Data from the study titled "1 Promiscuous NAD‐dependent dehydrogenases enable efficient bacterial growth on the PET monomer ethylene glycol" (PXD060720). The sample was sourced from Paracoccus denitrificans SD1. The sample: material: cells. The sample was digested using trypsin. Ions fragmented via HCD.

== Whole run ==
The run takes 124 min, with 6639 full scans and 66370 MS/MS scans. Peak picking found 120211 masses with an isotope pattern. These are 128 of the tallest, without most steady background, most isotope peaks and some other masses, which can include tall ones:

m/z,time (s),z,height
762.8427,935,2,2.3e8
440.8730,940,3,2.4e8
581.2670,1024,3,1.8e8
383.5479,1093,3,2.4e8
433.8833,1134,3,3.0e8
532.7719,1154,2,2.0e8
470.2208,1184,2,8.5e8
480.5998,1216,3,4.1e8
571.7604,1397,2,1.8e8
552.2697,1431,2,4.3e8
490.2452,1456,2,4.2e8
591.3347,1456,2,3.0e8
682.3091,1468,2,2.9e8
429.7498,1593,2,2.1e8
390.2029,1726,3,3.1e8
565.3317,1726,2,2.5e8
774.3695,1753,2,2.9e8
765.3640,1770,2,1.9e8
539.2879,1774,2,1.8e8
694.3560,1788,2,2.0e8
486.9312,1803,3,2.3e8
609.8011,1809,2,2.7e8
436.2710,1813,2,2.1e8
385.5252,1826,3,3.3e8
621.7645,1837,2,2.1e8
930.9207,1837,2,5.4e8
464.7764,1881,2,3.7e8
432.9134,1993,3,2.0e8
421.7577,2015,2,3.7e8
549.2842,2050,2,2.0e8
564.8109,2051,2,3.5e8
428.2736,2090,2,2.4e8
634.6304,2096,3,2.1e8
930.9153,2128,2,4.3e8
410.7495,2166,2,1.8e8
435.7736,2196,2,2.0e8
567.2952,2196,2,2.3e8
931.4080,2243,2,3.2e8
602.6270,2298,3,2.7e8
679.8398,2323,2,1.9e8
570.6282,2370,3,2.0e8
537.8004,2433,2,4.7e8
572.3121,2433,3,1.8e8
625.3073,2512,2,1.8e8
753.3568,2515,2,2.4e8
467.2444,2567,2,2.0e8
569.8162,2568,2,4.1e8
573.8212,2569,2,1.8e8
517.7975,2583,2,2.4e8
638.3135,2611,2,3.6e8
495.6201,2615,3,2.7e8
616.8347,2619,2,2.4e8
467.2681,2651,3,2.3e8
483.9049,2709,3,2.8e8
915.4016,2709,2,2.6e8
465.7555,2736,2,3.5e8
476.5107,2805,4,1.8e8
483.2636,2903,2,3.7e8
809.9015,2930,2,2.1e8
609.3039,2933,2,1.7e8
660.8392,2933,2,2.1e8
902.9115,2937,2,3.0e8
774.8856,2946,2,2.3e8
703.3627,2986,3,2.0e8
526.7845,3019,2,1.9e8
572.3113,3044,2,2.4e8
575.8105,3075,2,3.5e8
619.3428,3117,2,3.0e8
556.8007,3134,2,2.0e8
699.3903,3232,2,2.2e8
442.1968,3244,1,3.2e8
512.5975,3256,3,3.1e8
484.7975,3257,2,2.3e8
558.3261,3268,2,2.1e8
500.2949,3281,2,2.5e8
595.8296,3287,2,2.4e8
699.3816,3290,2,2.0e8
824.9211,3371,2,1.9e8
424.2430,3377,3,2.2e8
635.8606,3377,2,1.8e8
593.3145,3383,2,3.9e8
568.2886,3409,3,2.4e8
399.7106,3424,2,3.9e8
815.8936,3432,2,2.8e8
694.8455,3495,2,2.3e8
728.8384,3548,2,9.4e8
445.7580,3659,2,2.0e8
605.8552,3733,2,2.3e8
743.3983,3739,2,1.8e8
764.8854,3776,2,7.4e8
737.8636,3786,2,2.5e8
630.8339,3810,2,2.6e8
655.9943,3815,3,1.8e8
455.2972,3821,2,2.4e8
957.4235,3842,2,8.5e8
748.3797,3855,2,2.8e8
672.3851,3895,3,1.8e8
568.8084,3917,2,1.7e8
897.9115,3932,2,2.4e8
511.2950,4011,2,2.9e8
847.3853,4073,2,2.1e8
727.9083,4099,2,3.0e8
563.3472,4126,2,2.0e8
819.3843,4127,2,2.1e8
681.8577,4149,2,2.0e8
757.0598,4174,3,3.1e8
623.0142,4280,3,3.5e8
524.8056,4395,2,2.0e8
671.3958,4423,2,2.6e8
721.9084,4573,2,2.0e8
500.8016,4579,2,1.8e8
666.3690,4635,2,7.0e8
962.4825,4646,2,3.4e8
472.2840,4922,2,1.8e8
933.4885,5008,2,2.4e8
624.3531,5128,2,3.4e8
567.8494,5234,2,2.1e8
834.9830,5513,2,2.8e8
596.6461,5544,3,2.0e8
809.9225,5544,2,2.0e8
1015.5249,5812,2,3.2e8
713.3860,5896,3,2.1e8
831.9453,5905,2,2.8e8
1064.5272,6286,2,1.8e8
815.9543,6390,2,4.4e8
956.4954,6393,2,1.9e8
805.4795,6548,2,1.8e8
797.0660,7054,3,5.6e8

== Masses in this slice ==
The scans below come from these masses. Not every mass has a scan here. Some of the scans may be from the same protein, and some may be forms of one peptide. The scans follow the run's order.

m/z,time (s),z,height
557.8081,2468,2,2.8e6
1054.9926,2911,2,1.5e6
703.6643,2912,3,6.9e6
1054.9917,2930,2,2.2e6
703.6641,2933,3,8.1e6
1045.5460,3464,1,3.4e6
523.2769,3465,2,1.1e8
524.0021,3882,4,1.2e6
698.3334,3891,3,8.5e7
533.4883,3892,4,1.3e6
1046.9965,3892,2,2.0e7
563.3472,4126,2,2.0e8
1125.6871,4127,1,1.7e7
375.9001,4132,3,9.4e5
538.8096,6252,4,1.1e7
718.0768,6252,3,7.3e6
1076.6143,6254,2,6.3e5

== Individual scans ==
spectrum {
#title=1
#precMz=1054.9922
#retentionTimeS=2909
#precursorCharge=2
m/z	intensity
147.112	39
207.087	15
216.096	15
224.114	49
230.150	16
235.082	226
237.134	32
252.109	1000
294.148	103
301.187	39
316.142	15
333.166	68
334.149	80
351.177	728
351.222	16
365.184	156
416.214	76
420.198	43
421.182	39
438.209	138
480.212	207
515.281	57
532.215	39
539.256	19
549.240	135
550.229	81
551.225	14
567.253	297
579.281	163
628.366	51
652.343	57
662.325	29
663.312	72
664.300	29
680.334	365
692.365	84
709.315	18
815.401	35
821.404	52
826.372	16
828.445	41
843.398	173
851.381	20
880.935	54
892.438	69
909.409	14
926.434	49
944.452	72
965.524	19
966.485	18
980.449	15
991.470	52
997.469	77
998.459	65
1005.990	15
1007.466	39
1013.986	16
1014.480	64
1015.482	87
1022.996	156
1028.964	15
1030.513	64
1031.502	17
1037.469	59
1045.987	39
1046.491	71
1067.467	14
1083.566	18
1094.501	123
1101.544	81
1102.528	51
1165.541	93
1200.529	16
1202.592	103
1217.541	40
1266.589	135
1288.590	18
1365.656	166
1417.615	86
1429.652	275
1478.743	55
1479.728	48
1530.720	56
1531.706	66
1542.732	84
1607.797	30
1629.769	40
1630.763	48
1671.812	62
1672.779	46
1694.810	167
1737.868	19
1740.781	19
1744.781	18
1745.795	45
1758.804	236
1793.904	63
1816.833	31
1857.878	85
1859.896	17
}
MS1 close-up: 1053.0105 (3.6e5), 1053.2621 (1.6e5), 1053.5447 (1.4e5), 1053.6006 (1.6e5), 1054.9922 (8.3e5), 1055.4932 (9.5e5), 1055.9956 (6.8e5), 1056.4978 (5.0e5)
Peptide call: NHVSEIYTASDAEIVDAM[+15.9949]K
Assignment confidence: near certain, 99%
Also possible: none
Fragment annotation: {"y1": 147.11, "a2": 224.11, "y2-CH4SO": 230.15, "b2-NH3": 235.08, "int HV": 237.13, "b2": 252.11, "y2": 294.15, "y3-CH4SO": 301.19, "b3-H2O": 333.17, "b3-NH3": 334.15, "b3": 351.18, "y3": 365.18, "y4-CH4SO": 416.21, "b4-H2O": 420.20, "b4-NH3": 421.18, "b4": 438.21, "y4": 480.21, "y5-CH4SO": 515.28, "a5": 539.26, "b5-H2O": 549.24, "b5-NH3": 550.23, "b5": 567.25, "y5": 579.28, "y6-CH4SO": 628.37, "a6": 652.34, "b6-H2O": 662.33, "b6-NH3": 663.31, "b6": 680.33, "y6": 692.37, "b13(2+)": 709.32, "a7": 815.40, "y7": 821.40, "b7-NH3": 826.37, "y8-CH4SO": 828.45, "b7": 843.40, "y8": 892.44, "b8-H2O": 926.43, "b8": 944.45, "b9-H2O": 997.47, "b9-NH3": 998.46, "y9": 1007.47, "b9": 1015.48, "prec-CH4SO(2+)": 1023.00, "prec-H2O(2+)": 1045.99, "prec-NH3(2+)": 1046.49, "y10": 1094.50, "y11-CH4SO": 1101.54, "y11": 1165.54, "y12-CH4SO": 1202.59, "b11": 1217.54, "y12": 1266.59, "b12": 1288.59, "y13-CH4SO": 1365.66, "b13": 1417.62, "y13": 1429.65, "y14-CH4SO": 1478.74, "b14": 1530.72, "y14": 1542.73, "b15": 1629.77, "b15 iso1": 1630.76, "y16-CH4SO": 1694.81, "y16-H2O": 1740.78, "b16": 1744.78, "y16": 1758.80, "y17": 1857.88}

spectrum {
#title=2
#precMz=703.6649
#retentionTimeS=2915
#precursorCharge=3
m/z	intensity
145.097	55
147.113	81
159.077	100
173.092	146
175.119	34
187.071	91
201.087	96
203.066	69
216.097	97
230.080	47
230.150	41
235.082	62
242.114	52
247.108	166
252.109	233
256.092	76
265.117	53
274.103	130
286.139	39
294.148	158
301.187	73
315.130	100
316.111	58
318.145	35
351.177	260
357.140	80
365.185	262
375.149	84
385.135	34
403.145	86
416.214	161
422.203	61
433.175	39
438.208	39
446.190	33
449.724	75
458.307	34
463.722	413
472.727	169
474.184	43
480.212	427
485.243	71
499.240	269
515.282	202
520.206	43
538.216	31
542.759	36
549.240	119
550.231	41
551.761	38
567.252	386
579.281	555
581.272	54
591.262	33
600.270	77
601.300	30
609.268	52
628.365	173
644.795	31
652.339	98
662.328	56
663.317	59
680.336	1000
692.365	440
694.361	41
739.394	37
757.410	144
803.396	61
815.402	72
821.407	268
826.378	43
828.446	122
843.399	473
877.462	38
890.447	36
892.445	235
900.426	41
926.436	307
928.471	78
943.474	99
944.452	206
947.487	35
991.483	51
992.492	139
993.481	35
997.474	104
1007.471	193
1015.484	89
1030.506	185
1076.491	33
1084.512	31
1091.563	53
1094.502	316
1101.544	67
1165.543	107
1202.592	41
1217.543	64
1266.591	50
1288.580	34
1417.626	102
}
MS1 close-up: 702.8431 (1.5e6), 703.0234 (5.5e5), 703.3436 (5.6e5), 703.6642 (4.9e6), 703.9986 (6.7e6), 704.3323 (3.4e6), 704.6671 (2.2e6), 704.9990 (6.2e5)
The same neutral mass as scan 1, in a different charge state and at about the same time. The peaks in common include scan 1's y5, y6, y7, y8, y9, y10, y11 and y12.
Peptide call: NHVSEIYTASDAEIVDAM[+15.9949]K
Assignment confidence: near certain, 99%
Also possible: none
Fragment annotation: {"int TA-CO": 145.10, "y1": 147.11, "int AS": 159.08, "int TA": 173.09, "int DA": 187.07, "int AE": 201.09, "int SD": 203.07, "y2-CH4SO": 230.15, "b2-NH3": 235.08, "int YT-H2O": 247.11, "b2": 252.11, "int ASD-H2O": 256.09, "int YT": 265.12, "int ASD": 274.10, "int VDA": 286.14, "y2": 294.15, "y3-CH4SO": 301.19, "int DAE": 316.11, "b3": 351.18, "y3": 365.19, "int TASD": 375.15, "int SDAE": 403.15, "y4-CH4SO": 416.21, "b7(2+)": 422.20, "int VDAM[+15.9949]": 433.18, "b4": 438.21, "b8-H2O(2+)": 463.72, "b8(2+)": 472.73, "y4": 480.21, "b9-H2O(2+)": 499.24, "y5-CH4SO": 515.28, "b10-H2O(2+)": 542.76, "b5-H2O": 549.24, "b5-NH3": 550.23, "b10(2+)": 551.76, "b5": 567.25, "y5": 579.28, "b11-H2O(2+)": 600.27, "y6-CH4SO": 628.37, "b12(2+)": 644.80, "a6": 652.34, "b6-H2O": 662.33, "b6": 680.34, "y6": 692.37, "y7-CH4SO": 757.41, "y7-H2O": 803.40, "a7": 815.40, "y7": 821.41, "b7-NH3": 826.38, "y8-CH4SO": 828.45, "b7": 843.40, "y8": 892.45, "b8-H2O": 926.44, "y9-CH4SO": 943.47, "b8": 944.45, "b9-H2O": 997.47, "y9": 1007.47, "b9": 1015.48, "y10-CH4SO": 1030.51, "y10-H2O": 1076.49, "b10-H2O": 1084.51, "y10": 1094.50, "y11-CH4SO": 1101.54, "y11": 1165.54, "y12-CH4SO": 1202.59, "b11": 1217.54, "y12": 1266.59, "b12": 1288.58, "b13": 1417.63}

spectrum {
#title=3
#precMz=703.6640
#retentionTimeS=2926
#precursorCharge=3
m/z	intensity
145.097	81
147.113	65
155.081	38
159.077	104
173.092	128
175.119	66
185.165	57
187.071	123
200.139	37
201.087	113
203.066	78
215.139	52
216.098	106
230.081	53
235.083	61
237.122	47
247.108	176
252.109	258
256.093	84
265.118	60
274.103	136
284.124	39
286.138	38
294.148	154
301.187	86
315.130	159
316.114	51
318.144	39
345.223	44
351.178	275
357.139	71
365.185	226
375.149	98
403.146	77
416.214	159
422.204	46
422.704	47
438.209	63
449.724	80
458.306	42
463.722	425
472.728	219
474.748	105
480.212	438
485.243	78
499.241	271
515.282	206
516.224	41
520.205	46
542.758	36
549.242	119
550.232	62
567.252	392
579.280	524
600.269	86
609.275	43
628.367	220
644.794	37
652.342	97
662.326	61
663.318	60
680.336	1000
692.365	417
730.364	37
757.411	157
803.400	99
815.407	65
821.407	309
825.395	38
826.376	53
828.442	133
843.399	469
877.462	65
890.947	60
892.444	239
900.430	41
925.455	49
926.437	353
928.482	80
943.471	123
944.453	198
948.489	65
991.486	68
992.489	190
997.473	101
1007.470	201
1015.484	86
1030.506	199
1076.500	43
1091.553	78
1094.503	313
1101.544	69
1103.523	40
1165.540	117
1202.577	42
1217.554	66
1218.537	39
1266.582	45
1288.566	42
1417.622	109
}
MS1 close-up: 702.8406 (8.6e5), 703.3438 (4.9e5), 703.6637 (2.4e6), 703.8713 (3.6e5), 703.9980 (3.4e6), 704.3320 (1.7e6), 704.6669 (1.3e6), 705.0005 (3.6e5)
Same neutral mass as scan 1, in a different charge state and at about the same time. Recurring here: that scan's y5, y6, y7, y8, y9, y10, y11 and y12.
Peptide call: NHVSEIYTASDAEIVDAM[+15.9949]K
Assignment confidence: near certain, 99%
Also possible: none
Fragment annotation: {"int TA-CO": 145.10, "y1": 147.11, "int TA-H2O": 155.08, "int AS": 159.08, "int TA": 173.09, "int DA": 187.07, "int AE": 201.09, "int SD": 203.07, "b2-NH3": 235.08, "int YT-CO": 237.12, "int YT-H2O": 247.11, "b2": 252.11, "int ASD-H2O": 256.09, "int YT": 265.12, "int ASD": 274.10, "int VDA": 286.14, "y2": 294.15, "y3-CH4SO": 301.19, "int DAE": 316.11, "b3": 351.18, "y3": 365.19, "int TASD": 375.15, "int SDAE": 403.15, "y4-CH4SO": 416.21, "b7(2+)": 422.20, "b7(2+) iso1": 422.70, "b4": 438.21, "b8-H2O(2+)": 463.72, "b8(2+)": 472.73, "y4": 480.21, "b9-H2O(2+)": 499.24, "y5-CH4SO": 515.28, "b10-H2O(2+)": 542.76, "b5-H2O": 549.24, "b5": 567.25, "y5": 579.28, "b11-H2O(2+)": 600.27, "b11(2+)": 609.28, "y6-CH4SO": 628.37, "b12(2+)": 644.79, "a6": 652.34, "b6-H2O": 662.33, "b6": 680.34, "y6": 692.37, "y7-CH4SO": 757.41, "y7-H2O": 803.40, "a7": 815.41, "y7": 821.41, "b7-H2O": 825.40, "b7-NH3": 826.38, "y8-CH4SO": 828.44, "b7": 843.40, "y8": 892.44, "b8-H2O": 926.44, "y9-CH4SO": 943.47, "b8": 944.45, "b9-H2O": 997.47, "y9": 1007.47, "b9": 1015.48, "y10-CH4SO": 1030.51, "y10-H2O": 1076.50, "y10": 1094.50, "y11-CH4SO": 1101.54, "y11": 1165.54, "b11": 1217.55, "y12": 1266.58, "b13": 1417.62}

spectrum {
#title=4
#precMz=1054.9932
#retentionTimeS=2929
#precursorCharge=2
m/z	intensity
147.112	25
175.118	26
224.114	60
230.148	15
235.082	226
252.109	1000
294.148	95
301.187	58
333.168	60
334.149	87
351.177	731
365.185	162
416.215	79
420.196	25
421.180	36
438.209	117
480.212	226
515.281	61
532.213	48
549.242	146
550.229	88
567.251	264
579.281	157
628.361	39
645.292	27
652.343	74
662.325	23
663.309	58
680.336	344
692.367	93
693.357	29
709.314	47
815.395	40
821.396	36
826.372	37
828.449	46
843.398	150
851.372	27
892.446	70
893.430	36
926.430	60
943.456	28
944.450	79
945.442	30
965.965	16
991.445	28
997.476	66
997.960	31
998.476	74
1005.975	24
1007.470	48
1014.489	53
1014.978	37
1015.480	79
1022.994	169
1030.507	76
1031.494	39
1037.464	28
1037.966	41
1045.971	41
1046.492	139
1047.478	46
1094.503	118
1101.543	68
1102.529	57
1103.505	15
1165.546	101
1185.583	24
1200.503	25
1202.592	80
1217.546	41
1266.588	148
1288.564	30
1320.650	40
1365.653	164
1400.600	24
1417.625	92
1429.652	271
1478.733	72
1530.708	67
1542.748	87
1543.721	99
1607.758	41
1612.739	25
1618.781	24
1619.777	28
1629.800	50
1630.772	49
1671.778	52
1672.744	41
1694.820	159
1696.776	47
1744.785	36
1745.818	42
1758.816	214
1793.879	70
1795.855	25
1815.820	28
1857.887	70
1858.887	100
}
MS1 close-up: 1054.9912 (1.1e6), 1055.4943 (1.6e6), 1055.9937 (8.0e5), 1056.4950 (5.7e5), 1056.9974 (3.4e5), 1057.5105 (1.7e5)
Same neutral mass as scan 2, at another charge and at about the same time. The peaks in common include scan 2's y4, y5, y6, y8, y9, y10, y11 and y12.
Peptide call: NHVSEIYTASDAEIVDAM[+15.9949]K
Assignment confidence: near certain, 99%
Also possible: none
Fragment annotation: {"y1": 147.11, "a2": 224.11, "y2-CH4SO": 230.15, "b2-NH3": 235.08, "b2": 252.11, "y2": 294.15, "y3-CH4SO": 301.19, "b3-H2O": 333.17, "b3-NH3": 334.15, "b3": 351.18, "y3": 365.19, "y4-CH4SO": 416.22, "b4-H2O": 420.20, "b4-NH3": 421.18, "b4": 438.21, "y4": 480.21, "y5-CH4SO": 515.28, "b5-H2O": 549.24, "b5-NH3": 550.23, "b5": 567.25, "y5": 579.28, "a6": 652.34, "b6-H2O": 662.33, "b6-NH3": 663.31, "b6": 680.34, "y6": 692.37, "b13(2+)": 709.31, "b15(2+)": 815.40, "b7-NH3": 826.37, "y8-CH4SO": 828.45, "b7": 843.40, "y8": 892.45, "b8-H2O": 926.43, "b8": 944.45, "b9-H2O": 997.48, "b9-H2O iso1": 998.48, "y9": 1007.47, "b9": 1015.48, "prec-CH4SO(2+)": 1022.99, "y10-CH4SO": 1030.51, "prec-NH3(2+)": 1046.49, "y10": 1094.50, "y11-CH4SO": 1101.54, "b10": 1102.53, "y11": 1165.55, "y12-CH4SO": 1202.59, "b11": 1217.55, "y12": 1266.59, "y13-CH4SO": 1365.65, "b13-NH3": 1400.60, "b13": 1417.63, "y13": 1429.65, "y14-CH4SO": 1478.73, "b14": 1530.71, "y14": 1542.75, "b15-NH3": 1612.74, "y15": 1671.78, "y16-CH4SO": 1694.82, "b16": 1744.79, "y16": 1758.82, "y17-CH4SO": 1793.88, "b17": 1815.82, "y17": 1857.89, "y17 iso1": 1858.89}

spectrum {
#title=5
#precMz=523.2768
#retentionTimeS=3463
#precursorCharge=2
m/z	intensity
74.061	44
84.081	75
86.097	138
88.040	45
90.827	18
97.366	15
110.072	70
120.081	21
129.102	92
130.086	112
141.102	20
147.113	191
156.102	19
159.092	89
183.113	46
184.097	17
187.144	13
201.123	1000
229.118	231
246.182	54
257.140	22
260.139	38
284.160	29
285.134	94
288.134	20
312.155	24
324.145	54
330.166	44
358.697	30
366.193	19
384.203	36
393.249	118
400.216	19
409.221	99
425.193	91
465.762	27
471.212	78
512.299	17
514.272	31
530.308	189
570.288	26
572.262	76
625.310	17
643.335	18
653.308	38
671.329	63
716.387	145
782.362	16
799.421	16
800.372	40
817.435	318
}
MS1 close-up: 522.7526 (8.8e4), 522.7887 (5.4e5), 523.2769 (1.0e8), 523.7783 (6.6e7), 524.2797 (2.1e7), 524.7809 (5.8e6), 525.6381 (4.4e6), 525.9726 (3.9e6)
Peptide call: DLTWHFVK
Assignment confidence: near certain, 99%
Also possible: none
Fragment annotation: {"immonium T": 74.06, "immonium K-NH3": 84.08, "immonium L/I": 86.10, "a1": 88.04, "immonium H": 110.07, "immonium F": 120.08, "y1-H2O": 129.10, "y1-NH3": 130.09, "y1": 147.11, "immonium W": 159.09, "a2": 201.12, "b2": 229.12, "y2": 246.18, "int HF-CO": 257.14, "int TW-CO": 260.14, "int HF": 285.13, "int TW": 288.13, "b3-H2O": 312.16, "int WH": 324.15, "b3": 330.17, "y5(2+)": 358.70, "int HFV": 384.20, "y3": 393.25, "y6-H2O(2+)": 400.22, "y6(2+)": 409.22, "int TWH": 425.19, "y7(2+)": 465.76, "int WHF": 471.21, "y4-H2O": 512.30, "prec-H2O(2+)": 514.27, "y4": 530.31, "int TWHF": 572.26, "a5": 625.31, "b5": 653.31, "y5": 716.39, "b6-H2O": 782.36, "y6-H2O": 799.42, "b6": 800.37, "y6": 817.44}

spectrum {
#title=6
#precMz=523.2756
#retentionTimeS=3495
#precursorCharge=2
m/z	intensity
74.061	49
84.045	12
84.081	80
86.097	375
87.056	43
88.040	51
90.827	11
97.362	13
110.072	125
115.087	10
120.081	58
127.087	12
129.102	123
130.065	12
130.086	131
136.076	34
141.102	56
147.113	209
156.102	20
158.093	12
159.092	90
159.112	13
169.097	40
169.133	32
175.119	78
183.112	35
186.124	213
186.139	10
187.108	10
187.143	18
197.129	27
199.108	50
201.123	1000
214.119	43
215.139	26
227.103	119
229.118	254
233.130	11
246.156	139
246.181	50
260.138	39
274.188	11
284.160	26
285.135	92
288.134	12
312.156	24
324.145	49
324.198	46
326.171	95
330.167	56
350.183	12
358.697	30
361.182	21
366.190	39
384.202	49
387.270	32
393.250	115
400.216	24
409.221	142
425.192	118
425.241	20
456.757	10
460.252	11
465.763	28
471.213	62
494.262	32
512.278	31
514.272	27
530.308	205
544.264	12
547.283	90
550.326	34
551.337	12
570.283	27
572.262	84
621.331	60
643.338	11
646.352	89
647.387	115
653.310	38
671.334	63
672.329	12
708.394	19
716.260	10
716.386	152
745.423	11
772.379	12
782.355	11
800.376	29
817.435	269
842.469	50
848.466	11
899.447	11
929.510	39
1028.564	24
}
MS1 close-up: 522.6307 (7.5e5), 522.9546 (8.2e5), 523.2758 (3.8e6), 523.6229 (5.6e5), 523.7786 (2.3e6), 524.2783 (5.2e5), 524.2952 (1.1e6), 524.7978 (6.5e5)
The same precursor as scan 5. The peaks in common include scan 5's y2, y3, y4, y5, y5(2+), y6, y6(2+) and y7(2+).
Peptide call: DLTWHFVK
Assignment confidence: near certain, 99%
Also possible: none
Fragment annotation: {"immonium T": 74.06, "immonium K-NH3": 84.08, "immonium L/I": 86.10, "a1": 88.04, "immonium H": 110.07, "immonium F": 120.08, "y1-H2O": 129.10, "y1-NH3": 130.09, "y1": 147.11, "immonium W": 159.09, "int LT-CO": 187.14, "int LT-H2O": 197.13, "a2": 201.12, "int LT": 215.14, "b2": 229.12, "y2": 246.18, "int TW-CO": 260.14, "int HF": 285.14, "int TW": 288.13, "b3-H2O": 312.16, "int WH": 324.15, "b3": 330.17, "y5-NH3(2+)": 350.18, "y5(2+)": 358.70, "int HFV": 384.20, "y3": 393.25, "y6-H2O(2+)": 400.22, "y6(2+)": 409.22, "int TWH": 425.19, "y7-H2O(2+)": 456.76, "y7(2+)": 465.76, "int WHF": 471.21, "prec-H2O(2+)": 514.27, "y4": 530.31, "int WHFV": 570.28, "int TWHF": 572.26, "b5": 653.31, "y5": 716.39, "a6": 772.38, "b6-H2O": 782.36, "b6": 800.38, "y6": 817.44, "b7": 899.45}

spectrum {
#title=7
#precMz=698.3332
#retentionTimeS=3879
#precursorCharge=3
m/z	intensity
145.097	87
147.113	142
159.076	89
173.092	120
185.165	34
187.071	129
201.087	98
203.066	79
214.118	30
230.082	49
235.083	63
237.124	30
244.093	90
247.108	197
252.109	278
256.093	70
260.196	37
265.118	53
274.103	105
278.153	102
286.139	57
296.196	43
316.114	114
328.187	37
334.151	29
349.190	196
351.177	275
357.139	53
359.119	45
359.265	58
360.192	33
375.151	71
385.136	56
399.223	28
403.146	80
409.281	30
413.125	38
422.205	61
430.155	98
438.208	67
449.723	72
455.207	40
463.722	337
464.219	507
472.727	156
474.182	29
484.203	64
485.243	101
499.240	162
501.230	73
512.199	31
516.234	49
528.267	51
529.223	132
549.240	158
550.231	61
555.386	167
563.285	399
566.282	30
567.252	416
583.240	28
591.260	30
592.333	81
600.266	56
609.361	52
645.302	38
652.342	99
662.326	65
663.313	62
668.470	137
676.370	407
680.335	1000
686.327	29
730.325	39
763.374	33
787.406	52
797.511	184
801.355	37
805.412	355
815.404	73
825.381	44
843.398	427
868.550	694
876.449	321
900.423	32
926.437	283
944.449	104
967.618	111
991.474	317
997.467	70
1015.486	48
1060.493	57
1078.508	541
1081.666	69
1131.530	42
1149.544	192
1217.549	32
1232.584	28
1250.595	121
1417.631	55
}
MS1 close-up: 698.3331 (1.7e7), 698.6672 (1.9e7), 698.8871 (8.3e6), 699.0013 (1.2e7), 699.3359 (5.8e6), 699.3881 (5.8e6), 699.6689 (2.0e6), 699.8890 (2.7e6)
Against scan 1, this peptide measures about 15.99 Da lighter. Recurring here: scan 1's b5, b6, b7, b8, b9, b11, b13 and y1. Moved by the same mass: that scan's y2 to 278.15, y3 to 349.19, y4 to 464.22, y5 to 563.29, y6 to 676.37.
Peptide call: NHVSEIYTASDAEIVDAMK
Assignment confidence: near certain, 99%
Also possible: none
Fragment annotation: {"int TA-CO": 145.10, "y1": 147.11, "int AS": 159.08, "int TA": 173.09, "int AE": 201.09, "int SD": 203.07, "b2-NH3": 235.08, "int YT-CO": 237.12, "int YT-H2O": 247.11, "b2": 252.11, "int ASD-H2O": 256.09, "int YT": 265.12, "int ASD": 274.10, "y2": 278.15, "int VDA": 286.14, "int IVD": 328.19, "b3-NH3": 334.15, "y3": 349.19, "b3": 351.18, "int TASD": 375.15, "int IVDA": 399.22, "int SDAE": 403.15, "b7(2+)": 422.21, "b4": 438.21, "b8-H2O(2+)": 463.72, "y4": 464.22, "b8(2+)": 472.73, "b9-H2O(2+)": 499.24, "b5-H2O": 549.24, "b5-NH3": 550.23, "y5": 563.29, "b5": 567.25, "b11-H2O(2+)": 600.27, "a6": 652.34, "b6-H2O": 662.33, "b6-NH3": 663.31, "y6": 676.37, "b6": 680.34, "y7-H2O": 787.41, "y7": 805.41, "a7": 815.40, "b7-H2O": 825.38, "b7": 843.40, "y8": 876.45, "b8-H2O": 926.44, "b8": 944.45, "y9": 991.47, "b9-H2O": 997.47, "b9": 1015.49, "y10-H2O": 1060.49, "y10": 1078.51, "y11-H2O": 1131.53, "y11": 1149.54, "b11": 1217.55, "y12-H2O": 1232.58, "y12": 1250.60, "b13": 1417.63}
Looks chimeric with: ADENVAELPVVIK/2 at m/z 698.89, with b2 187.07, y2 260.20, b3 316.11, y3 359.27, b4 430.16, b5 529.22, y5 555.39, y6 668.47, y7 797.51, y8 868.55, y9 967.62, y10 1081.67

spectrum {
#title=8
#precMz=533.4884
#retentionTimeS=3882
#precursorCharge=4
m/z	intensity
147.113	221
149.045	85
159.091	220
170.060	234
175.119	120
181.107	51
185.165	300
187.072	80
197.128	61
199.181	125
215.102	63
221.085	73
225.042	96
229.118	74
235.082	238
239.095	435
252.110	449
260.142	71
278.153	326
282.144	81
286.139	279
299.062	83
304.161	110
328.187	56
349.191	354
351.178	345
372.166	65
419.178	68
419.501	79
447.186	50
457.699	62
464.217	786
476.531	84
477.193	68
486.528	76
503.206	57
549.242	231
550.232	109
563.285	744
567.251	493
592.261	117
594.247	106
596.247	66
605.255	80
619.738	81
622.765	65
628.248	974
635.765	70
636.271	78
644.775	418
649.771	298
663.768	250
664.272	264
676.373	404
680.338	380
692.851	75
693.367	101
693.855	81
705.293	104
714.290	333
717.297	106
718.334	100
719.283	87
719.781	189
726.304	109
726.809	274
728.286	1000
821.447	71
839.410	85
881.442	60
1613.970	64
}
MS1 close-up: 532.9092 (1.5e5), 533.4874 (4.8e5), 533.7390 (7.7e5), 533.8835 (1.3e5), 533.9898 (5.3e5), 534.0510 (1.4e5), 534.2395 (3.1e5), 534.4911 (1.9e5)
Against scan 7, this peptide measures about 37.95 Da heavier. Shared peaks include that scan's b5, b6, y1, y2, y3, y4, y5 and y6.
Peptide call: NHVSEIYTASDAEIVDAMK + a calcium ion in place of two protons (+37.947 Da) (site open)
Assignment confidence: very likely, 90%
Also possible: none
Fragment annotation: {"y1": 147.11, "int DA": 187.07, "int VD": 215.10, "b2-NH3": 235.08, "b2": 252.11, "y2-H2O": 260.14, "y2": 278.15, "y5(2+)": 282.14, "int VDA": 286.14, "int IVD": 328.19, "y3": 349.19, "b3": 351.18, "y4-NH3": 447.19, "y4": 464.22, "b5-H2O": 549.24, "b5-NH3": 550.23, "y5": 563.29, "b5": 567.25, "y11(2+)": 594.25, "b11-NH3(2+)": 619.74, "b11(2+)": 628.25, "y12-H2O(2+)": 635.77, "y12-H2O(2+) iso1": 636.27, "y12(2+)": 644.78, "b12(2+)": 663.77, "b12(2+) iso1": 664.27, "y6": 676.37, "b6": 680.34, "y13-H2O(2+)": 717.30, "b13-H2O(2+)": 719.28, "b13-NH3(2+)": 719.78, "y13(2+)": 726.30, "b13(2+)": 728.29}

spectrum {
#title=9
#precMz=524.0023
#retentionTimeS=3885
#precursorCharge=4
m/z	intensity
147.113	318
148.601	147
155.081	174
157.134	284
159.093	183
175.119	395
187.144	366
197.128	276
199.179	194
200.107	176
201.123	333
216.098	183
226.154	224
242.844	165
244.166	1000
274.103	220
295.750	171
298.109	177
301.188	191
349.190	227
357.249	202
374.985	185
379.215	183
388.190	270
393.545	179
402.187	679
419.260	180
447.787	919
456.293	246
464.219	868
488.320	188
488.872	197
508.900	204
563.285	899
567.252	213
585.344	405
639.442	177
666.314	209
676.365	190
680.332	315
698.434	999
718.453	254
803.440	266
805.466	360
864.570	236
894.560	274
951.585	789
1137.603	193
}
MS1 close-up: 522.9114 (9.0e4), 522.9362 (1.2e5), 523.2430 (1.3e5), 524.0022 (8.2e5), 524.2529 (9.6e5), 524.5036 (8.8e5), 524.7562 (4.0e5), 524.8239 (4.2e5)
The same neutral mass as scan 7, in a different charge state and at about the same time. Shared peaks include scan 7's b5, b6, y1, y3, y4, y5 and y6.
Peptide call: NHVSEIYTASDAEIVDAMK
Assignment confidence: very likely, 90%
Also possible: none
Fragment annotation: {"y1": 147.11, "y3": 349.19, "y4": 464.22, "y5": 563.29, "b5": 567.25, "y6": 676.37, "b6": 680.33}

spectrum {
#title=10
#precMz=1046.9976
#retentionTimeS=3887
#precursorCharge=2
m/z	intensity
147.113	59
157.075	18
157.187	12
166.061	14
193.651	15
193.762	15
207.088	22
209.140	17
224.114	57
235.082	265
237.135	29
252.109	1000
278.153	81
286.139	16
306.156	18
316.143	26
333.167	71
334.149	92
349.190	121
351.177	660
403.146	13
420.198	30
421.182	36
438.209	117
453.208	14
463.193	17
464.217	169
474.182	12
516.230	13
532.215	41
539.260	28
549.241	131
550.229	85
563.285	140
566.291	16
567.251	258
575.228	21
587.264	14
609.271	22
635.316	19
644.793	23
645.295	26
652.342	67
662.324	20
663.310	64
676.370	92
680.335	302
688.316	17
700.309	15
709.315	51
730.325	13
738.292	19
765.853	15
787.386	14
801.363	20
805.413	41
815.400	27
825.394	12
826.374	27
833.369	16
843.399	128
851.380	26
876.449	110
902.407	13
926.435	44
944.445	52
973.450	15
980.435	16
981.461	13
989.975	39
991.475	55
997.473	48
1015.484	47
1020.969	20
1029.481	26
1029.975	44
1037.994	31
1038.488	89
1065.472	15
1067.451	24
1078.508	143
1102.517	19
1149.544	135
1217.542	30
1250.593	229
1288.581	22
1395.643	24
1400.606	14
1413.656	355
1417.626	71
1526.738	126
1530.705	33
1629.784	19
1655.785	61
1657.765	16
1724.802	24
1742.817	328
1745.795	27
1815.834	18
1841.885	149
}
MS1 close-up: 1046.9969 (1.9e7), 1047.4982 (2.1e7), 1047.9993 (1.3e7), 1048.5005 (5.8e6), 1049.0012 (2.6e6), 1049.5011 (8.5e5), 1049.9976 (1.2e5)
Same neutral mass as scan 9, in a different charge state and at about the same time. Shared peaks include that scan's b5, b6, y1, y3, y4, y5 and y6.
Peptide call: NHVSEIYTASDAEIVDAMK
Assignment confidence: near certain, 99%
Also possible: none
Fragment annotation: {"y1": 147.11, "int HV-CO": 209.14, "a2": 224.11, "b2-NH3": 235.08, "int HV": 237.14, "b2": 252.11, "y2": 278.15, "int VDA": 286.14, "b3-H2O": 333.17, "b3-NH3": 334.15, "y3": 349.19, "b3": 351.18, "int SDAE": 403.15, "b4-H2O": 420.20, "b4-NH3": 421.18, "b4": 438.21, "int HVSE": 453.21, "y4": 464.22, "a5": 539.26, "b5-H2O": 549.24, "b5-NH3": 550.23, "y5": 563.29, "b5": 567.25, "b11(2+)": 609.27, "b12(2+)": 644.79, "b12(2+) iso1": 645.30, "a6": 652.34, "b6-H2O": 662.32, "b6-NH3": 663.31, "y6": 676.37, "b6": 680.34, "b13-H2O(2+)": 700.31, "b13(2+)": 709.32, "b14(2+)": 765.85, "y7": 805.41, "a7": 815.40, "b7-H2O": 825.39, "b7-NH3": 826.37, "b7": 843.40, "y8": 876.45, "b8-H2O": 926.44, "b8": 944.45, "y18-NH3(2+)": 981.46, "y18(2+)": 989.98, "y9": 991.48, "b9-H2O": 997.47, "b9": 1015.48, "prec-H2O(2+)": 1037.99, "prec-NH3(2+)": 1038.49, "y10": 1078.51, "b10": 1102.52, "y11": 1149.54, "b11": 1217.54, "y12": 1250.59, "b12": 1288.58, "y13-H2O": 1395.64, "b13-NH3": 1400.61, "y13": 1413.66, "b13": 1417.63, "y14": 1526.74, "b14": 1530.71, "b15": 1629.78, "y15": 1655.79, "y16-H2O": 1724.80, "y16": 1742.82, "b17": 1815.83, "y17": 1841.89}

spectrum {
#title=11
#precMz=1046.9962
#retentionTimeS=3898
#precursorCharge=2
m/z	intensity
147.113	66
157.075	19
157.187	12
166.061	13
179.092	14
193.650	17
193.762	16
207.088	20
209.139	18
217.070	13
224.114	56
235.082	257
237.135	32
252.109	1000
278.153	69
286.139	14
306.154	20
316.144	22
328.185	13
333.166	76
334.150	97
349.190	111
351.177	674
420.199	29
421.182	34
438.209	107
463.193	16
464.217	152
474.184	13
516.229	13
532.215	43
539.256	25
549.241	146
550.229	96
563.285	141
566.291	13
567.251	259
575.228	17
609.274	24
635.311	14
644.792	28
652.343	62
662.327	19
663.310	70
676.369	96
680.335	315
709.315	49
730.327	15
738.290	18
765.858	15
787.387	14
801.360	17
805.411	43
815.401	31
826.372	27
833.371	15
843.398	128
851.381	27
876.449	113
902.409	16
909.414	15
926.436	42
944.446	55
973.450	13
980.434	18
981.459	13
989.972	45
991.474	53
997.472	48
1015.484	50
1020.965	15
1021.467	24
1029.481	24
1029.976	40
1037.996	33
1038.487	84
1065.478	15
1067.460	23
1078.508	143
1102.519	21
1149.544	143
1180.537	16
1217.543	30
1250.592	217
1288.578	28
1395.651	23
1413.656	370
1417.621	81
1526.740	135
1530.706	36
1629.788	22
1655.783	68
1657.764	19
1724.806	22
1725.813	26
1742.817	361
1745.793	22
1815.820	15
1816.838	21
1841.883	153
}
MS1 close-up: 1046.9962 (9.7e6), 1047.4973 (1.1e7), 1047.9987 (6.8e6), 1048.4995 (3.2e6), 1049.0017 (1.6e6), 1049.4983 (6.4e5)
Same neutral mass as scan 7, at another charge and at about the same time. The peaks in common include scan 7's y5, y6, y7, y8, y9, y10, y11 and y12.
Peptide call: NHVSEIYTASDAEIVDAMK
Assignment confidence: near certain, 99%
Also possible: none
Fragment annotation: {"y1": 147.11, "int HV-CO": 209.14, "a2": 224.11, "b2-NH3": 235.08, "int HV": 237.14, "b2": 252.11, "y2": 278.15, "int VDA": 286.14, "int IVD": 328.19, "b3-H2O": 333.17, "b3-NH3": 334.15, "y3": 349.19, "b3": 351.18, "b4-H2O": 420.20, "b4-NH3": 421.18, "b4": 438.21, "y4": 464.22, "a5": 539.26, "b5-H2O": 549.24, "b5-NH3": 550.23, "y5": 563.29, "b5": 567.25, "b11(2+)": 609.27, "b12(2+)": 644.79, "a6": 652.34, "b6-H2O": 662.33, "b6-NH3": 663.31, "y6": 676.37, "b6": 680.34, "b13(2+)": 709.32, "b14(2+)": 765.86, "y7": 805.41, "a7": 815.40, "b7-NH3": 826.37, "b7": 843.40, "y8": 876.45, "b8-H2O": 926.44, "b8": 944.45, "y18-NH3(2+)": 981.46, "y18(2+)": 989.97, "y9": 991.47, "b9-H2O": 997.47, "b9": 1015.48, "prec-H2O(2+)": 1038.00, "prec-NH3(2+)": 1038.49, "y10": 1078.51, "b10": 1102.52, "y11": 1149.54, "b11": 1217.54, "y12": 1250.59, "b12": 1288.58, "y13-H2O": 1395.65, "y13": 1413.66, "b13": 1417.62, "y14": 1526.74, "b14": 1530.71, "b15": 1629.79, "y15": 1655.78, "y16-H2O": 1724.81, "y16-H2O iso1": 1725.81, "y16": 1742.82, "y17": 1841.88}

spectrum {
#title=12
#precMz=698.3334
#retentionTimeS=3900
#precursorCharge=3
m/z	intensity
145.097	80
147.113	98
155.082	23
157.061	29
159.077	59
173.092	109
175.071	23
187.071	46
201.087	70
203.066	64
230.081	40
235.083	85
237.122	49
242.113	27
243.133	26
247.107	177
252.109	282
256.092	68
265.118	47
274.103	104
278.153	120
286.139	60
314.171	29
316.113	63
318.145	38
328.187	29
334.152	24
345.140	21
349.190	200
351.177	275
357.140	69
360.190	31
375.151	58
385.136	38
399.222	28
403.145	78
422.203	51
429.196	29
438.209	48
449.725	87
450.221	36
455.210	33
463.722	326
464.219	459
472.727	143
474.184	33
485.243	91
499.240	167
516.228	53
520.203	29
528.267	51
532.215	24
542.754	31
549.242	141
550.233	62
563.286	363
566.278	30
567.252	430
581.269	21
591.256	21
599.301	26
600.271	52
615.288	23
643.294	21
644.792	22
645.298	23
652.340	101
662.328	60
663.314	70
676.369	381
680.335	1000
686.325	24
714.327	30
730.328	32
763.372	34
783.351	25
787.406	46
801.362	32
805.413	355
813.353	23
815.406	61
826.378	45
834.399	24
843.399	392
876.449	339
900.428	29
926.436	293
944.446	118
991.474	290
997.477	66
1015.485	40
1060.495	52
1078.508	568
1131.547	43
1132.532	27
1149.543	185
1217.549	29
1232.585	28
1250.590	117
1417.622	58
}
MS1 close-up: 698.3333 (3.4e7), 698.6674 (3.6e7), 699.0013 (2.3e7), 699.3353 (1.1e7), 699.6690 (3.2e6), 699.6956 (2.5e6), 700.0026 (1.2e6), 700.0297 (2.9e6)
The same neutral mass as scan 11, in a different charge state and at about the same time. The peaks in common include scan 11's y5, y6, y7, y8, y9, y10, y11 and y12.
Peptide call: NHVSEIYTASDAEIVDAMK
Assignment confidence: near certain, 99%
Also possible: none
Fragment annotation: {"int TA-CO": 145.10, "y1": 147.11, "int TA-H2O": 155.08, "int AS": 159.08, "int TA": 173.09, "int SD-CO": 175.07, "int DA": 187.07, "int AE": 201.09, "int SD": 203.07, "b2-NH3": 235.08, "int YT-CO": 237.12, "int EI": 243.13, "int YT-H2O": 247.11, "b2": 252.11, "int ASD-H2O": 256.09, "int YT": 265.12, "int ASD": 274.10, "y2": 278.15, "int VDA": 286.14, "int AEI": 314.17, "int DAE": 316.11, "int IVD": 328.19, "b3-NH3": 334.15, "int ASDA": 345.14, "y3": 349.19, "b3": 351.18, "int TASD": 375.15, "int IVDA": 399.22, "int SDAE": 403.15, "b7(2+)": 422.20, "int DAEI": 429.20, "b4": 438.21, "b8-H2O(2+)": 463.72, "y4": 464.22, "b8(2+)": 472.73, "b9-H2O(2+)": 499.24, "b10-H2O(2+)": 542.75, "b5-H2O": 549.24, "y5": 563.29, "b5": 567.25, "b11-H2O(2+)": 600.27, "b12(2+)": 644.79, "b12(2+) iso1": 645.30, "a6": 652.34, "b6-H2O": 662.33, "b6-NH3": 663.31, "y6": 676.37, "b6": 680.34, "y7-H2O": 787.41, "y7": 805.41, "a7": 815.41, "b7-NH3": 826.38, "b7": 843.40, "y8": 876.45, "b8-H2O": 926.44, "b8": 944.45, "y9": 991.47, "b9-H2O": 997.48, "b9": 1015.49, "y10-H2O": 1060.50, "y10": 1078.51, "y11": 1149.54, "b11": 1217.55, "y12-H2O": 1232.59, "y12": 1250.59, "b13": 1417.62}

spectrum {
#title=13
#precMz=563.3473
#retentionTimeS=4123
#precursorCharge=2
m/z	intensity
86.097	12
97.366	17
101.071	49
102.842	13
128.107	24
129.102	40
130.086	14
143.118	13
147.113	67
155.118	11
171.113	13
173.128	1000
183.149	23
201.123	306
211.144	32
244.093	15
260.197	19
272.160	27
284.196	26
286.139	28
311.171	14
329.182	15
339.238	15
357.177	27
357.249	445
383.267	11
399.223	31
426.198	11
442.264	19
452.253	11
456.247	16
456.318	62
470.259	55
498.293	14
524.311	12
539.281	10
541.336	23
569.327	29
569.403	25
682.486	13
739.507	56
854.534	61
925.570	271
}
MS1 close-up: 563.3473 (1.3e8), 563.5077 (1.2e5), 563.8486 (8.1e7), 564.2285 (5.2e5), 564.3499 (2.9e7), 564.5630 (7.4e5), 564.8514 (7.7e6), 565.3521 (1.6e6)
Peptide call: TVADGLLVPLK
Assignment confidence: near certain, 99%
Also possible: none
Fragment annotation: {"immonium L/I": 86.10, "y1-H2O": 129.10, "y1-NH3": 130.09, "int VA-CO": 143.12, "y1": 147.11, "int VA": 171.11, "a2": 173.13, "int PL-CO": 183.15, "b2": 201.12, "int PL": 211.14, "int ADG": 244.09, "y2": 260.20, "b3": 272.16, "int GLL": 284.20, "int VAD": 286.14, "y3-H2O": 339.24, "int ADGL": 357.18, "y3": 357.25, "int GLLV": 383.27, "int DGLL": 399.22, "b5-H2O": 426.20, "y4": 456.32, "b6-H2O": 539.28, "y5": 569.40, "y6": 682.49, "y7": 739.51, "y8": 854.53, "y9": 925.57}

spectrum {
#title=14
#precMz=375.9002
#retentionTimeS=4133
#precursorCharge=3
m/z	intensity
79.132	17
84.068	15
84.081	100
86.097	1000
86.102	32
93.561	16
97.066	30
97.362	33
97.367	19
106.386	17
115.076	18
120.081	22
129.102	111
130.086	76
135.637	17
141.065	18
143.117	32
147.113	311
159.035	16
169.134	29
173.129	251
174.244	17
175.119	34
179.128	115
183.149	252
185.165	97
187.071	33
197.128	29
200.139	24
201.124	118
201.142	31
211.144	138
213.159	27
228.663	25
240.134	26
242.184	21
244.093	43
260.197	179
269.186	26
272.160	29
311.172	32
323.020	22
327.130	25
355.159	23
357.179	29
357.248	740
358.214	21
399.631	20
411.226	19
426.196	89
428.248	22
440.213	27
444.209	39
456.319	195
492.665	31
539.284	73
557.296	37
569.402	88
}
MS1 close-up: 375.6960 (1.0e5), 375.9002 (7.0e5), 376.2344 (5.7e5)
The same neutral mass as scan 13, in a different charge state and at about the same time. The peaks in common include that scan's b2, b3, y1, y2, y3, y4 and y5.
Peptide call: TVADGLLVPLK
Assignment confidence: near certain, 99%
Also possible: none
Fragment annotation: {"immonium K-NH3": 84.08, "immonium L/I": 86.10, "y1-H2O": 129.10, "y1-NH3": 130.09, "y1": 147.11, "int VP-CO": 169.13, "a2": 173.13, "y3(2+)": 179.13, "int PL-CO": 183.15, "int LV-CO": 185.17, "int AD": 187.07, "int VP": 197.13, "b2": 201.12, "int PL": 211.14, "int LV": 213.16, "y4(2+)": 228.66, "y2-H2O": 242.18, "int ADG": 244.09, "y2": 260.20, "b3": 272.16, "int ADGL": 357.18, "y3": 357.25, "b5-H2O": 426.20, "b5": 444.21, "y4": 456.32, "b6-H2O": 539.28, "b6": 557.30, "y5": 569.40}

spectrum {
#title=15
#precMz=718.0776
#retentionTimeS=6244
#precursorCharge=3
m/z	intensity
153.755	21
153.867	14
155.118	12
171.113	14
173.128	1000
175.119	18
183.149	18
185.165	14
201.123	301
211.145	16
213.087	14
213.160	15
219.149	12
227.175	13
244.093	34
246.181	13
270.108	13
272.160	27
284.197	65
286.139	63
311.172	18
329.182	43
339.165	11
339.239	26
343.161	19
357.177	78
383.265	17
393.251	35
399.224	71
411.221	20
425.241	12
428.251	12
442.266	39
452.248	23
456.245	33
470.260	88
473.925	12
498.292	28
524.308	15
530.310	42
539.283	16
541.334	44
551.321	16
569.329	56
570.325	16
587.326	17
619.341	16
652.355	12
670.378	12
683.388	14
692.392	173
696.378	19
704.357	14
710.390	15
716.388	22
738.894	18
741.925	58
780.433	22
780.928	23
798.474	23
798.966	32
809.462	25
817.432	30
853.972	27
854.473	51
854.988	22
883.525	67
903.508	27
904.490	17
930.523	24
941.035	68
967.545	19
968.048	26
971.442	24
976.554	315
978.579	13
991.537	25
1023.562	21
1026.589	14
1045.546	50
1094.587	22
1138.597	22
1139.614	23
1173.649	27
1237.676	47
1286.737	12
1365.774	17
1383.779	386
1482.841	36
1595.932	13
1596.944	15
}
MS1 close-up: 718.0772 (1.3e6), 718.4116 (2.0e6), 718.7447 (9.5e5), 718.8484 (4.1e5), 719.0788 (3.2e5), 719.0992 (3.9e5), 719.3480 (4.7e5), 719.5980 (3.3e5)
Relative to scan 13, this peptide measures about 1026.53 Da heavier. The peaks in common include that scan's b2 and b3. Moved by the same mass: scan 13's y1 to 1173.65 (y9 here), y2 to 1286.74 (y10 here), y3 to 1383.78 (y11 here), y4 to 1482.84 (y12 here), y5 to 1595.93 (y13 here).
Peptide call: TVADGLLVPLKDLTWHFVK
Assignment confidence: near certain, 99%
Also possible: none
Fragment annotation: {"int VA": 171.11, "a2": 173.13, "int PL-CO": 183.15, "int LV-CO": 185.17, "b2": 201.12, "int PL": 211.15, "int LV": 213.16, "int LL": 227.18, "int ADG": 244.09, "y2": 246.18, "b3": 272.16, "int GLL": 284.20, "int VAD": 286.14, "int PLK": 339.24, "int VADG": 343.16, "int ADGL": 357.18, "int GLLV": 383.27, "y3": 393.25, "int DGLL": 399.22, "y4": 530.31, "b6-H2O": 539.28, "y9(2+)": 587.33, "b7": 670.38, "y11-H2O(2+)": 683.39, "y11(2+)": 692.39, "y5": 716.39, "y12(2+)": 741.93, "y13(2+)": 798.47, "y6": 817.43, "y15(2+)": 883.53, "y7": 930.52, "y16(2+)": 941.04, "y17-H2O(2+)": 967.55, "y17-NH3(2+)": 968.05, "y17(2+)": 976.55, "y8": 1045.55, "y9": 1173.65, "y10": 1286.74, "y11-H2O": 1365.77, "y11": 1383.78, "y12": 1482.84, "y13": 1595.93, "y13 iso1": 1596.94}
Looks chimeric with: VFAEHAMNAYDFGPDLADVLAEHLAR/4 at m/z 718.85, with y1 175.12, y6 696.38, y7 809.46, b9 971.44, y9 1023.56

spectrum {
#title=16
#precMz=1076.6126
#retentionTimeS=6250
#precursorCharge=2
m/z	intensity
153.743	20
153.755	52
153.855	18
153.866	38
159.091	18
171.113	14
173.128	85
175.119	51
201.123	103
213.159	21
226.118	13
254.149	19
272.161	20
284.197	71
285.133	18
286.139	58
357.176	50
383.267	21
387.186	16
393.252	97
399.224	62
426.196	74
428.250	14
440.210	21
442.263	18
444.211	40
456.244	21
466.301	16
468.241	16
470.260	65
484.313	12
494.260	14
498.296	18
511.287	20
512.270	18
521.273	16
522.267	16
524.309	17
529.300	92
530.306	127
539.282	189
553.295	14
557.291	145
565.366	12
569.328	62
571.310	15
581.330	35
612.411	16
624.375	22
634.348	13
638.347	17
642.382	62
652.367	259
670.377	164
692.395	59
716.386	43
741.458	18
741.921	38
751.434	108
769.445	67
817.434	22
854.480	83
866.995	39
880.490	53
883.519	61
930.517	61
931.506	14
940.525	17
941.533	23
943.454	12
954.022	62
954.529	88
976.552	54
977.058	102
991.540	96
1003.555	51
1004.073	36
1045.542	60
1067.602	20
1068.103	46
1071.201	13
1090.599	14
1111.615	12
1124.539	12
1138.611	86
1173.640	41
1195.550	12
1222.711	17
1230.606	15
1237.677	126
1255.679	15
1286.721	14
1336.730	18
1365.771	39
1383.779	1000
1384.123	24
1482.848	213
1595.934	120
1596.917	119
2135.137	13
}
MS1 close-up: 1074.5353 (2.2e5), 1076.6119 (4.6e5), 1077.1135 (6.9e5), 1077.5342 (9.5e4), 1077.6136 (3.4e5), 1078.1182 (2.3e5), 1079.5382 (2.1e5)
Same neutral mass as scan 15, at another charge and at about the same time. The peaks in common include that scan's y10, y11, y11(2+), y12, y12(2+), y13, y15(2+) and y17(2+).
Peptide call: TVADGLLVPLKDLTWHFVK
Assignment confidence: near certain, 99%
Also possible: none
Fragment annotation: {"immonium W": 159.09, "int VA": 171.11, "a2": 173.13, "b2": 201.12, "int LV": 213.16, "b3-H2O": 254.15, "b3": 272.16, "int GLL": 284.20, "int HF": 285.13, "int VAD": 286.14, "int ADGL": 357.18, "int GLLV": 383.27, "b4": 387.19, "y3": 393.25, "int DGLL": 399.22, "b5-H2O": 426.20, "b5": 444.21, "a6": 529.30, "y4": 530.31, "b6-H2O": 539.28, "b6": 557.29, "a7": 642.38, "b7-H2O": 652.37, "b7": 670.38, "y11(2+)": 692.40, "y5": 716.39, "y12(2+)": 741.92, "b8-H2O": 751.43, "b8": 769.45, "y6": 817.43, "b16(2+)": 880.49, "y15(2+)": 883.52, "y7": 930.52, "b17(2+)": 954.02, "b17(2+) iso1": 954.53, "y17(2+)": 976.55, "y17(2+) iso1": 977.06, "b18(2+)": 1003.56, "y8": 1045.54, "prec-H2O(2+)": 1067.60, "prec-NH3(2+)": 1068.10, "y9": 1173.64, "b12": 1222.71, "y10": 1286.72, "y11-H2O": 1365.77, "y11": 1383.78, "y12": 1482.85, "y13": 1595.93}

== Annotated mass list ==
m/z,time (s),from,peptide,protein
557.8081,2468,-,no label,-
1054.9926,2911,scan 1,NHVSEIYTASDAEIVDAM[+15.9949]K,bhcB
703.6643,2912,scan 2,NHVSEIYTASDAEIVDAM[+15.9949]K,bhcB
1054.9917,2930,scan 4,NHVSEIYTASDAEIVDAM[+15.9949]K,bhcB
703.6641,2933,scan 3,NHVSEIYTASDAEIVDAM[+15.9949]K,bhcB
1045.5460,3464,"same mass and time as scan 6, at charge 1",DLTWHFVK,bhcB
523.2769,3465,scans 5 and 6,DLTWHFVK,bhcB
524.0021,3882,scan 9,NHVSEIYTASDAEIVDAMK,bhcB
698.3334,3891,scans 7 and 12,NHVSEIYTASDAEIVDAMK,bhcB
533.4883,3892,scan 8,"NHVSEIYTASDAEIVDAMK and a calcium ion in place of two protons (+37.947 Da), position not fixed by the fragments",bhcB
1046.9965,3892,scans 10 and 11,NHVSEIYTASDAEIVDAMK,bhcB
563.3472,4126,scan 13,TVADGLLVPLK,bhcB
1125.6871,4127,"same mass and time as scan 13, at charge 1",TVADGLLVPLK,bhcB
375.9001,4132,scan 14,TVADGLLVPLK,bhcB
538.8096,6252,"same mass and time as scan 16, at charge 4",TVADGLLVPLKDLTWHFVK,bhcB
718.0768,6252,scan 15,TVADGLLVPLKDLTWHFVK,bhcB
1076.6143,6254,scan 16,TVADGLLVPLKDLTWHFVK,bhcB

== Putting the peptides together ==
- Scans 1, 2, 3, 4, 5, 6, 7, 8, 9, 10, 11, 12, 13, 14, 15 and 16: 4 peptides of beta-hydroxyaspartate dehydratase (bhcB, A1B8Z2). These scans cover residues 228-265 of its 315 residues.